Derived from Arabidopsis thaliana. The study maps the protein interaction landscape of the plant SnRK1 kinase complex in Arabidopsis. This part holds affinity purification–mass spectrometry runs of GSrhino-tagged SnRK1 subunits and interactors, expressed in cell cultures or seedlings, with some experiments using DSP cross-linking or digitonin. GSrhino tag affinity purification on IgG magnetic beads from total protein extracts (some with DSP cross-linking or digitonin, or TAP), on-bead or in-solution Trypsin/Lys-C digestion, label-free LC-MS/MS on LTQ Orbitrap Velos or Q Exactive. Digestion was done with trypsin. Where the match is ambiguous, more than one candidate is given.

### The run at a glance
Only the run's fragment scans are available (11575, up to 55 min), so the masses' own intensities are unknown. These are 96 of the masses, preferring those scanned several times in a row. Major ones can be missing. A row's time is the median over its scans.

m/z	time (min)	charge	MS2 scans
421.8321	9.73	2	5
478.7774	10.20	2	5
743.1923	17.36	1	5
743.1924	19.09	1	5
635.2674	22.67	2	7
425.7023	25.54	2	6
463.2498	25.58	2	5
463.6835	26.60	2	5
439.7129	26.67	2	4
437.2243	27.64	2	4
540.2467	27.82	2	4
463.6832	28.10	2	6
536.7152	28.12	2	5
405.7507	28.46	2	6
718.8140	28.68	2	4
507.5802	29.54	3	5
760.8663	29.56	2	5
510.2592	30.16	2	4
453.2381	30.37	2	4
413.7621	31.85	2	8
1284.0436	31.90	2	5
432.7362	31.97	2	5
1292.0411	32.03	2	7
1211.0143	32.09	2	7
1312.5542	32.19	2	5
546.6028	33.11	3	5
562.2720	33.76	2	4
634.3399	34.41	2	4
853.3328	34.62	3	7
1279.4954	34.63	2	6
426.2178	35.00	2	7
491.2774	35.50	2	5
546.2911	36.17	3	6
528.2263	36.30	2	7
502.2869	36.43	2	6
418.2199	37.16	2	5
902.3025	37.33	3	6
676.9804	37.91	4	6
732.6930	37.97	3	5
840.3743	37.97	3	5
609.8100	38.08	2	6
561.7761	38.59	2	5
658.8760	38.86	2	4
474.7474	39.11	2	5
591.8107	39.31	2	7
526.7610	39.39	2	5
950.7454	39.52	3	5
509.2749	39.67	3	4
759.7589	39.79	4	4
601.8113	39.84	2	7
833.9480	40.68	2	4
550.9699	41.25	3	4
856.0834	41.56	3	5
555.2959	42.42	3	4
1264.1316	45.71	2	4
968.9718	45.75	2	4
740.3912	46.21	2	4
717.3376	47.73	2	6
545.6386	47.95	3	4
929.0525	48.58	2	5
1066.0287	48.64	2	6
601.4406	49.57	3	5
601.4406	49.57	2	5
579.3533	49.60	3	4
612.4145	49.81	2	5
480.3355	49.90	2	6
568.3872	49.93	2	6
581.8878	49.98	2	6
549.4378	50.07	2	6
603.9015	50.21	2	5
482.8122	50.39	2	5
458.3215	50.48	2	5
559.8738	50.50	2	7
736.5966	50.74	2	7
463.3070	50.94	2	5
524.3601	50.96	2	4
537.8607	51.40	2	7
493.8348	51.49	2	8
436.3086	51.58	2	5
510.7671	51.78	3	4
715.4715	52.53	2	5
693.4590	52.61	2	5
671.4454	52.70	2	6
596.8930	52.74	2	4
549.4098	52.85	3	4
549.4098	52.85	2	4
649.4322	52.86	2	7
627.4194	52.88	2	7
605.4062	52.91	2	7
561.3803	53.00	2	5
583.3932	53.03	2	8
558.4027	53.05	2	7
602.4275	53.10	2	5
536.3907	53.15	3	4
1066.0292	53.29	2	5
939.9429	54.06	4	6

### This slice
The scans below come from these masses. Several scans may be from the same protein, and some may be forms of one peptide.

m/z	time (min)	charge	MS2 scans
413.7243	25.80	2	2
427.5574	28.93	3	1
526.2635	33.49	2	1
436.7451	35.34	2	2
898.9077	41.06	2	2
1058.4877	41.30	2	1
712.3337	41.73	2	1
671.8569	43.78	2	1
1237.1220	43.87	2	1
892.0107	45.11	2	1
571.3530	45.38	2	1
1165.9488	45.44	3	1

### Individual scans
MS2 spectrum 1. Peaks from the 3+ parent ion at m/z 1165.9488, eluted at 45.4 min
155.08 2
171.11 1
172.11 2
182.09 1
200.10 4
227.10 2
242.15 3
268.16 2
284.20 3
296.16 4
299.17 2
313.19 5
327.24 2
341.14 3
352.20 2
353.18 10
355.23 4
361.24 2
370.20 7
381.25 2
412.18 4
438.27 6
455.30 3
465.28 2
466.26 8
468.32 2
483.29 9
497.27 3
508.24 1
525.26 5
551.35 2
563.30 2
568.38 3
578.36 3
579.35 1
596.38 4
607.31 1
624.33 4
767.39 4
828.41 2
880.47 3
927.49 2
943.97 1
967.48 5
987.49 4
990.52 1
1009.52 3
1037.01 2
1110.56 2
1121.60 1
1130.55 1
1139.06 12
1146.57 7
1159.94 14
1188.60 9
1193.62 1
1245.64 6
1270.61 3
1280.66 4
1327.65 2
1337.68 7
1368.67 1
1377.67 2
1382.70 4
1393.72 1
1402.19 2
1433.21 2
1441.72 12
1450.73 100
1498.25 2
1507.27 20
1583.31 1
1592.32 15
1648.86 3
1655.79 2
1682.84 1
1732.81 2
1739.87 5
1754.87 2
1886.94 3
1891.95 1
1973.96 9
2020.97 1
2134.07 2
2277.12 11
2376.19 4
Peaks accounted for: [(171.11, "IG internal"), (172.11, "a2"), (182.09, "b2-18"), (200.10, "b2"), (227.10, "PE internal"), (242.15, "AIG internal"), (284.20, "IGL internal"), (296.16, "b3-17"), (299.17, "NAL internal"), (313.19, "b3"), (341.14, "PEN internal"), (352.20, "b4-18"), (353.18, "b4-17"), (355.23, "AIGL internal"), (361.24, "y3"), (370.20, "b4"), (381.25, "GLLP internal"), (412.18, "PENA internal"), (455.30, "a5"), (465.28, "b5-18"), (466.26, "b5-17"), (483.29, "b5"), (525.26, "PENAL internal"), (563.30, "y5"), (568.38, "a6"), (578.36, "b6-18"), (579.35, "b6-17"), (596.38, "b6"), (624.33, "PENALV internal"), (767.39, "y7"), (880.47, "y8"), (943.97, "y17^2"), (987.49, "y18^2"), (990.52, "b10-17"), (1009.52, "y9"), (1037.01, "y19^2"), (1110.56, "y20^2"), (1130.55, "y21-17^2"), (1139.06, "y21^2"), (1146.57, "y10"), (1159.94, "parent-18^3"), (1188.60, "y22^2"), (1245.64, "y11"), (1280.66, "y24^2"), (1337.68, "y25^2"), (1382.70, "y12"), (1393.72, "b27^2"), (1402.19, "y26^2"), (1441.72, "y27-18^2"), (1450.73, "y27^2"), (1498.25, "y28-18^2"), (1507.27, "y28^2"), (1583.31, "y30-18^2"), (1592.32, "y30^2"), (1648.86, "y31^2"), (1682.84, "y15"), (1739.87, "y16"), (1886.94, "y17"), (1973.96, "y18"), (2277.12, "y21"), (2376.19, "y22")]
Putative IDs:
- QAIGLLPENALVGFVSFGTQAHVHELGFSDLTK: 99%

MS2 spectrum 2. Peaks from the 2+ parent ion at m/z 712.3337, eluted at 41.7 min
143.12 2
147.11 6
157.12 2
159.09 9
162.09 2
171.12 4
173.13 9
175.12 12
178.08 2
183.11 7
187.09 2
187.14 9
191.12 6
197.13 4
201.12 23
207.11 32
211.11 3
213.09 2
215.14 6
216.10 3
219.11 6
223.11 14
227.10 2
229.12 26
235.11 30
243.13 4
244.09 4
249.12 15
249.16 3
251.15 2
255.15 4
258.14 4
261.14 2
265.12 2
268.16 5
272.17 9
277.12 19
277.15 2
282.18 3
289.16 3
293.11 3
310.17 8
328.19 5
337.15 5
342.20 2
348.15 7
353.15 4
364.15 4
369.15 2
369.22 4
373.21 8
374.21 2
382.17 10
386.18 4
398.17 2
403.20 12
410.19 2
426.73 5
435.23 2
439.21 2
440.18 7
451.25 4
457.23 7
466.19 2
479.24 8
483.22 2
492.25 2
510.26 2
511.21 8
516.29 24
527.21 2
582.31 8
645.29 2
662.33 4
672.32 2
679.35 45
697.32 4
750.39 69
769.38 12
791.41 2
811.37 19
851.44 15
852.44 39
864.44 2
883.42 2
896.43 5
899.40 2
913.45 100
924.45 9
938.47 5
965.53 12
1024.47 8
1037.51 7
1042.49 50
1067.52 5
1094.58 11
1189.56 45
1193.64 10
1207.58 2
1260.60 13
Peaks accounted for: [(175.12, "y1"), (191.12, "AF-28 internal"), (207.11, "a2"), (219.11, "AF internal"), (235.11, "b2"), (249.12, "FE-28 internal"), (265.12, "EY-28 internal"), (277.12, "FE internal"), (289.16, "y2"), (293.11, "EY internal"), (348.15, "AFE internal"), (382.17, "b3"), (386.18, "y3-17"), (398.17, "YAY internal"), (403.20, "y3"), (440.18, "FEY internal"), (457.23, "y7^2"), (511.21, "b4"), (516.29, "y4"), (527.21, "EYAY internal"), (662.33, "y5-17"), (679.35, "y5"), (750.39, "y6"), (896.43, "y7-17"), (913.45, "y7"), (1024.47, "y8-18"), (1042.49, "y8"), (1189.56, "y9"), (1260.60, "y10")]
Putative IDs:
- YAFEYAYLNNR: 99%
Probably co-isolated: EVVELPMLHPEK (2+, m/z 710.88): y1 147.11, b2 229.12, b3 328.19, y3 373.21, y4 510.26, y7 851.44

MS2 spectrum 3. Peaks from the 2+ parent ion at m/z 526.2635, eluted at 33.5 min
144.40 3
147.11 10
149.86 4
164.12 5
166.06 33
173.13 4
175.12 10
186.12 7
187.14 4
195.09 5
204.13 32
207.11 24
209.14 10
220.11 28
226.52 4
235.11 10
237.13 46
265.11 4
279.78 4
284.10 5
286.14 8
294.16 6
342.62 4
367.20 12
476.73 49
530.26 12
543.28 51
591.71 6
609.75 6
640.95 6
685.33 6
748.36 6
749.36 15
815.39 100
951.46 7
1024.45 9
Peaks accounted for: [(147.11, "y1"), (186.12, "y2-18"), (195.09, "HG internal"), (204.13, "y2"), (209.14, "a2"), (237.13, "b2"), (286.14, "GLD internal"), (294.16, "b3"), (367.20, "y3"), (476.73, "y8^2"), (530.26, "y4"), (685.33, "b6"), (815.39, "y7")]
Putative IDs:
- VHGLDYYGK: 99%

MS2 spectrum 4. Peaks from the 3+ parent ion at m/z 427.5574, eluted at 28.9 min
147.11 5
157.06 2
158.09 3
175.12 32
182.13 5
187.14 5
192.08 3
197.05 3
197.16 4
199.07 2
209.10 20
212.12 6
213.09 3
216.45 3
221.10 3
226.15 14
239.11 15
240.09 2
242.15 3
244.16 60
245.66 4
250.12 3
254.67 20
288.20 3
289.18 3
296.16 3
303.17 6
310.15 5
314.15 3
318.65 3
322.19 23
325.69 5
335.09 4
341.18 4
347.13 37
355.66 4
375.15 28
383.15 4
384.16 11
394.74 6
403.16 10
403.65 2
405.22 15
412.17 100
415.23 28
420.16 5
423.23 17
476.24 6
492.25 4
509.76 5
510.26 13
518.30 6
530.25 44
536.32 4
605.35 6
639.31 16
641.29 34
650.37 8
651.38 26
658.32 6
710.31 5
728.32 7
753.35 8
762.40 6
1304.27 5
Peaks accounted for: [(147.11, "y1"), (212.12, "b4^2"), (226.15, "y2-18"), (244.16, "y2"), (303.17, "b6-18^2"), (310.15, "AHT internal"), (322.19, "b3"), (341.18, "y3-17"), (405.22, "b4-18"), (415.23, "y4"), (423.23, "b4"), (518.30, "b5-18"), (530.25, "y5"), (536.32, "b5"), (605.35, "b6-18"), (641.29, "y6-17"), (658.32, "y6"), (728.32, "y7-17")]
Putative IDs:
- LAHTLSQDGNPK: 99%

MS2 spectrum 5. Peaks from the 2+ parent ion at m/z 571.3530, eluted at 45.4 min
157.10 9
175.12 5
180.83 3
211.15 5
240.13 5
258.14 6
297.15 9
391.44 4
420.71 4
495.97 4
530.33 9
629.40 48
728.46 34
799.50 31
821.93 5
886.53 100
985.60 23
Peaks accounted for: [(157.10, "b2"), (175.12, "y1"), (240.13, "VSA-18 internal"), (258.14, "VSA internal"), (530.33, "y4"), (629.40, "y5"), (728.46, "y6"), (799.50, "y7"), (886.53, "y8"), (985.60, "y9")]
Putative IDs:
- GVVSAVVELLR: 99%

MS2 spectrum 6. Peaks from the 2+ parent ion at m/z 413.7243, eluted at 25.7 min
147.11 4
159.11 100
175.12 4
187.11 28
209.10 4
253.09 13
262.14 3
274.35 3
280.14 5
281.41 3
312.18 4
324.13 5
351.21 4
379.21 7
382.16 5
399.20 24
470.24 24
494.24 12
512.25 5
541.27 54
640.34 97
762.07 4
Peaks accounted for: [(147.11, "y1"), (159.11, "a2"), (187.11, "b2"), (209.10, "AH internal"), (253.09, "HD internal"), (262.14, "y2"), (280.14, "AAH internal"), (324.13, "AHD internal"), (379.21, "VAAH internal"), (399.20, "y3"), (470.24, "y4"), (541.27, "y5"), (640.34, "y6")]
Putative IDs:
- SVVAAHDK: 99%

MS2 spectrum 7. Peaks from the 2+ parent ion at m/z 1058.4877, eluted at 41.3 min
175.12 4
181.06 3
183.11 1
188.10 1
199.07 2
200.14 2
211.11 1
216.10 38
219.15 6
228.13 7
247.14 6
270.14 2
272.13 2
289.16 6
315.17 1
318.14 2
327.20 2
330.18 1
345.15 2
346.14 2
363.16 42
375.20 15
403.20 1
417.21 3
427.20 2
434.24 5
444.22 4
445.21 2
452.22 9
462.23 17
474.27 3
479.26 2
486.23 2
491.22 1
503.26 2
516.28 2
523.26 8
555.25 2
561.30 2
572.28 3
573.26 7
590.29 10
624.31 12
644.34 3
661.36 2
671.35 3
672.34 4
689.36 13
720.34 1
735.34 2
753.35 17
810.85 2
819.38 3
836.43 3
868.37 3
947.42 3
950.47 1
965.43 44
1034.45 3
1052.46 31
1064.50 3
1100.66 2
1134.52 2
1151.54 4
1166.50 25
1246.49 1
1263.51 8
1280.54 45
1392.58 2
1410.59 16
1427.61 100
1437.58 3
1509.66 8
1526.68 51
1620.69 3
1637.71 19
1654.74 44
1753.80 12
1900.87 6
Peaks accounted for: [(175.12, "y1"), (188.10, "a2"), (199.07, "b2-17"), (200.14, "VQ-28 internal"), (216.10, "b2"), (219.15, "FV-28 internal"), (228.13, "VQ internal"), (247.14, "FV internal"), (272.13, "y2-17"), (289.16, "y2"), (327.20, "VQV internal"), (345.15, "b3-18"), (346.14, "b3-17"), (363.16, "b3"), (375.20, "QFV internal"), (434.24, "a4"), (444.22, "b4-18"), (445.21, "b4-17"), (452.22, "y3"), (462.23, "b4"), (474.27, "FVQV internal"), (503.26, "QFVQ internal"), (523.26, "y4"), (572.28, "b5-18"), (573.26, "b5-17"), (590.29, "b5"), (624.31, "y5"), (661.36, "a6"), (671.35, "b6-18"), (672.34, "b6-17"), (689.36, "b6"), (735.34, "y6-18"), (753.35, "y6"), (836.43, "b7"), (868.37, "y7"), (947.42, "y8-18"), (950.47, "b8"), (965.43, "y8"), (1034.45, "y9-18"), (1052.46, "y9"), (1064.50, "b9"), (1134.52, "b10-17"), (1151.54, "b10"), (1166.50, "y10"), (1263.51, "y11-17"), (1280.54, "y11"), (1410.59, "y12-17"), (1427.61, "y12"), (1509.66, "y13-17"), (1526.68, "y13"), (1637.71, "y14-17"), (1654.74, "y14"), (1753.80, "y15"), (1900.87, "y16")]
Putative IDs:
- SQFVQVFNNSPDETAYNR: 99%

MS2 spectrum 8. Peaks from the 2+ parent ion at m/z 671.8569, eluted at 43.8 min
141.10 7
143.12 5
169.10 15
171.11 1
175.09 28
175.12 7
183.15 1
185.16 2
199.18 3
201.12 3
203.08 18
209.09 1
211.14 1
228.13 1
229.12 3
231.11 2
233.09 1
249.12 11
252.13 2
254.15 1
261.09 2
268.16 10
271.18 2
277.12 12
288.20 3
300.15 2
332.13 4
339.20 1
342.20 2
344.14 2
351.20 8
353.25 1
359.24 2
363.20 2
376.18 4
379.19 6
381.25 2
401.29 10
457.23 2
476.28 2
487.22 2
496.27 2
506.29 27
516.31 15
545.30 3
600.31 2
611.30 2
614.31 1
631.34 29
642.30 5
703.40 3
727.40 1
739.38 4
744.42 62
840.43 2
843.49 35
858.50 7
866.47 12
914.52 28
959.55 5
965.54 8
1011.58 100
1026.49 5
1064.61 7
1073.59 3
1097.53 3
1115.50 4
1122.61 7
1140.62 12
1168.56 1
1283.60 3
Peaks accounted for: [(141.10, "PA-28 internal"), (143.12, "AV-28 internal"), (169.10, "PA internal"), (171.11, "AV internal"), (175.09, "a2"), (175.12, "y1"), (201.12, "LD-28 internal"), (203.08, "b2"), (229.12, "LD internal"), (233.09, "ME-28 internal"), (261.09, "ME internal"), (268.16, "PAV internal"), (271.18, "y2-17"), (288.20, "y2"), (332.13, "b3"), (342.20, "DII internal"), (344.14, "LDD internal"), (381.25, "PAVL internal"), (401.29, "y3"), (457.23, "LDDI internal"), (496.27, "PAVLD internal"), (506.29, "y9^2"), (516.31, "y4"), (611.30, "PAVLDD internal"), (614.31, "y5-17"), (631.34, "y5"), (727.40, "y6-17"), (744.42, "y6"), (843.49, "y7"), (914.52, "y8"), (1011.58, "y9"), (1122.61, "y10-18"), (1140.62, "y10")]
Putative IDs:
- AMEPAVLDDIIR: 99%

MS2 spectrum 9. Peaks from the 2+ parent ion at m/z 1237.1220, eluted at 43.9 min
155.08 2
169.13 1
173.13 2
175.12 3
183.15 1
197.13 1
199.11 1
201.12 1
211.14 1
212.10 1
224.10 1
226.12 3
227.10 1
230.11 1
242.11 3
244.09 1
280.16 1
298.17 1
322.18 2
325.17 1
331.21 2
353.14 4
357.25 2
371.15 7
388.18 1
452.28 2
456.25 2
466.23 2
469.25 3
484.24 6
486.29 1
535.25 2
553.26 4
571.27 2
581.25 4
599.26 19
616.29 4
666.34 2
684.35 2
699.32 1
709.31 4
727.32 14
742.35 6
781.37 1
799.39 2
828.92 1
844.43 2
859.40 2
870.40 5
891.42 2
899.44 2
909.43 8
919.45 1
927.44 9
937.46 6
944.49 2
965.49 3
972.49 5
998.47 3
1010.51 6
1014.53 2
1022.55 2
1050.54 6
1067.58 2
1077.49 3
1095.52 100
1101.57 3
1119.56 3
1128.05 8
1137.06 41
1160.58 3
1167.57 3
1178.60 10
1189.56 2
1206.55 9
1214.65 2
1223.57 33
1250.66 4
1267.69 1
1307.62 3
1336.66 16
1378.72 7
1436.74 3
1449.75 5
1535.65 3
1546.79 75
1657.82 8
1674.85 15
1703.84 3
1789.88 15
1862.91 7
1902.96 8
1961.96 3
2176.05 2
Peaks accounted for: [(155.08, "PG internal"), (173.13, "a2"), (175.12, "y1"), (183.15, "LP-28 internal"), (201.12, "b2"), (211.14, "LP internal"), (224.10, "PGS-18 internal"), (226.12, "QP internal"), (242.11, "PGS internal"), (244.09, "DQ internal"), (280.16, "b3-18"), (298.17, "b3"), (322.18, "y2"), (371.15, "PGSE internal"), (452.28, "QPLL internal"), (469.25, "y3"), (484.24, "PGSEL internal"), (553.26, "b6-18"), (571.27, "b6"), (599.26, "PGSELD internal"), (666.34, "b7-18"), (684.35, "b7"), (742.35, "y6"), (781.37, "b8-18"), (828.92, "y15-18^2"), (870.40, "y7"), (899.44, "a9"), (909.43, "b9-18"), (927.44, "b9"), (998.47, "y9"), (1095.52, "y10"), (1119.56, "b11-18"), (1128.05, "y21-18^2"), (1137.06, "y21^2"), (1206.55, "y11-17"), (1223.57, "y11"), (1250.66, "b12"), (1336.66, "y12"), (1378.72, "b13"), (1449.75, "y13"), (1546.79, "y14"), (1657.82, "y15-17"), (1674.85, "y15"), (1789.88, "y16"), (1902.96, "y17"), (2176.05, "y20")]
Putative IDs:
- SLPGSELDQPLLQPGAQGSEFFR: 85%
- SLPGESLDQPLLQPGAQGSEFFR: 15%
These differ by one swap of neighbours.

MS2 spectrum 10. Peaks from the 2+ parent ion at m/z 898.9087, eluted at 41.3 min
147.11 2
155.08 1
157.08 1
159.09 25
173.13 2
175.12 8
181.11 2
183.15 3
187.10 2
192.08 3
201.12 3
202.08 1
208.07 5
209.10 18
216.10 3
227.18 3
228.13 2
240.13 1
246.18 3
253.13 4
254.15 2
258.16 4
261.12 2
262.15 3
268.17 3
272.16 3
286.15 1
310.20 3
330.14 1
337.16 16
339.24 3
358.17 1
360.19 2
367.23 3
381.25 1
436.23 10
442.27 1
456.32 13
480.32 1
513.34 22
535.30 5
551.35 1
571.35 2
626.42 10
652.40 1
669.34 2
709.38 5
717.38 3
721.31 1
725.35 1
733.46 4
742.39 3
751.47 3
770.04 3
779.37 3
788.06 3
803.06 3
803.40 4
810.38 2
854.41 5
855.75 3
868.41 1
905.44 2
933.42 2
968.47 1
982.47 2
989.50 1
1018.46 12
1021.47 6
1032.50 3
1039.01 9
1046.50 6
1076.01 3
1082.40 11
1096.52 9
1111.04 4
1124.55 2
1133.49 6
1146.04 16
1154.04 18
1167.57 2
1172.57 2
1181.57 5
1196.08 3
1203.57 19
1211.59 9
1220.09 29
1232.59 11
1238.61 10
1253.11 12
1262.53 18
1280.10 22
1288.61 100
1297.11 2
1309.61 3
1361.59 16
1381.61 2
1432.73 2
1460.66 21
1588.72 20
Peaks accounted for: [(175.12, "y1"), (181.11, "a2"), (209.10, "b2"), (286.15, "y2-18"), (337.16, "b3"), (358.17, "y3-17"), (436.23, "b4"), (535.30, "b5"), (669.34, "y5"), (779.37, "b7"), (1018.46, "y8"), (1133.49, "y9"), (1262.53, "y10"), (1361.59, "y11"), (1460.66, "y12"), (1588.72, "y13")]
Putative IDs:
- AHQVVEDGYEFFAER: 90%

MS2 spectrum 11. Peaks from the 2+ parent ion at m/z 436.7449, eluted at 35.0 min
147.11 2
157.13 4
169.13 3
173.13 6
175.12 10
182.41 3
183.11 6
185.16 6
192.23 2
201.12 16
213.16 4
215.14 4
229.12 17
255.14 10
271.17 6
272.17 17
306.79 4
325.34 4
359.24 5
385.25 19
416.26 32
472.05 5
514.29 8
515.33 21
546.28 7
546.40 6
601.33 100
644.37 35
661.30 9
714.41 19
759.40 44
Peaks accounted for: [(175.12, "y1"), (201.12, "a2"), (229.12, "b2"), (271.17, "y2-17"), (359.24, "y3"), (416.26, "y4"), (515.33, "y5"), (644.37, "y6"), (759.40, "y7")]
Putative IDs:
- LDEVGAIR: 90%

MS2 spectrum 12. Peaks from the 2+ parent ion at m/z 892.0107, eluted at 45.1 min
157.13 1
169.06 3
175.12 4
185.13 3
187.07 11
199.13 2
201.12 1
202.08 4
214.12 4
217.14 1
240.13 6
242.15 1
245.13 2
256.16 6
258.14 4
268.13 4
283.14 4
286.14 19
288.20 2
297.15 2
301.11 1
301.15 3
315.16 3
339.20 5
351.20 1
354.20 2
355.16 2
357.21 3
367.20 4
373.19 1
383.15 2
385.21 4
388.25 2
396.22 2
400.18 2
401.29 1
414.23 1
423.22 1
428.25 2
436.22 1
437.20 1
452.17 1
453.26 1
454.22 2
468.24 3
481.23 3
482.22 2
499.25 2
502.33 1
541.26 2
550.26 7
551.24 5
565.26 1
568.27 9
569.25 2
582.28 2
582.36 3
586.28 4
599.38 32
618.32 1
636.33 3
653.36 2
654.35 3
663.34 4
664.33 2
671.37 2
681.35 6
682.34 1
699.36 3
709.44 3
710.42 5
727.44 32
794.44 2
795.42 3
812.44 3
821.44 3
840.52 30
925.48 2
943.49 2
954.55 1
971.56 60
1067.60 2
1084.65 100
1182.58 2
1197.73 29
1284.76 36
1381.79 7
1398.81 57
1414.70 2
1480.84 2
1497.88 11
Peaks accounted for: [(169.06, "b2-18"), (175.12, "y1"), (187.07, "b2"), (201.12, "SI internal"), (202.08, "NS internal"), (214.12, "VN internal"), (217.14, "IM-28 internal"), (242.15, "IQ internal"), (245.13, "IM internal"), (256.16, "GVV internal"), (258.14, "a3"), (268.13, "b3-18"), (283.14, "VNS-18 internal"), (286.14, "b3"), (288.20, "y2"), (297.15, "NSI-18 internal"), (301.15, "VNS internal"), (315.16, "NSI internal"), (339.20, "IQP internal"), (357.21, "a4"), (367.20, "b4-18"), (373.19, "MIQ internal"), (385.21, "b4"), (401.29, "y3"), (414.23, "VNSI internal"), (428.25, "NSII internal"), (481.23, "b5-18"), (482.22, "b5-17"), (499.25, "b5"), (502.33, "y4"), (568.27, "b6-18"), (569.25, "b6-17"), (582.36, "y5-17"), (586.28, "b6"), (599.38, "y5"), (671.37, "a7"), (681.35, "b7-18"), (699.36, "b7"), (709.44, "y6-18"), (710.42, "y6-17"), (727.44, "y6"), (794.44, "b8-18"), (795.42, "b8-17"), (812.44, "b8"), (840.52, "y7"), (925.48, "b9-18"), (943.49, "b9"), (971.56, "y8"), (1084.65, "y9"), (1197.73, "y10"), (1284.76, "y11"), (1381.79, "y12-17"), (1398.81, "y12"), (1480.84, "y13-17"), (1497.88, "y13")]
Putative IDs:
- EGVVNSIIMIQPTLLR: 99%

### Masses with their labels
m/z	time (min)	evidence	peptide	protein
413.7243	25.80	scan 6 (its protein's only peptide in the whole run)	SVVAAHDK	TOZ (rests on one peptide)
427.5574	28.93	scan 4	LAHTLSQDGNPK	PEX5
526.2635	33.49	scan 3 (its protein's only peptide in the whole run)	VHGLDYYGK	SE (rests on one peptide)
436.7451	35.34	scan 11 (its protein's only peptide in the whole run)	LDEVGAIR	MED19A (rests on one peptide)
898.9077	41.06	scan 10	AHQVVEDGYEFFAER	TOPP1
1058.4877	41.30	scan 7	SQFVQVFNNSPDETAYNR	SEC23B
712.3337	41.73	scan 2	YAFEYAYLNNR	IDH1 (or a close relative)
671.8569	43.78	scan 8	AMEPAVLDDIIR	TOPP1
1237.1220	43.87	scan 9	SLPGSELDQPLLQPGAQGSEFFR	PEX5
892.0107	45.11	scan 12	EGVVNSIIMIQPTLLR	SEC23G
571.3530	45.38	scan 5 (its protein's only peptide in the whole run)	GVVSAVVELLR	At2g35920 (rests on one peptide)
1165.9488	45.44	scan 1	QAIGLLPENALVGFVSFGTQAHVHELGFSDLTK	SEC23B

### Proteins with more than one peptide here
- Scans 1 and 7: 2 peptides of Protein transport protein SEC23 B (SEC23B, Q8H0S3). These scans cover residues 166-198 and 608-625 of its 783 residues.
- Scans 4 and 9: 2 peptides of Peroxisome biogenesis protein 5 (PEX5, Q9FMA3). These scans cover residues 67-89 and 303-314 of its 728 residues.
- Scans 8 and 10: 2 peptides of Serine/threonine-protein phosphatase PP1 isozyme 1 (TOPP1, P30366). These scans cover residues 14-25 and 259-273 of its 318 residues.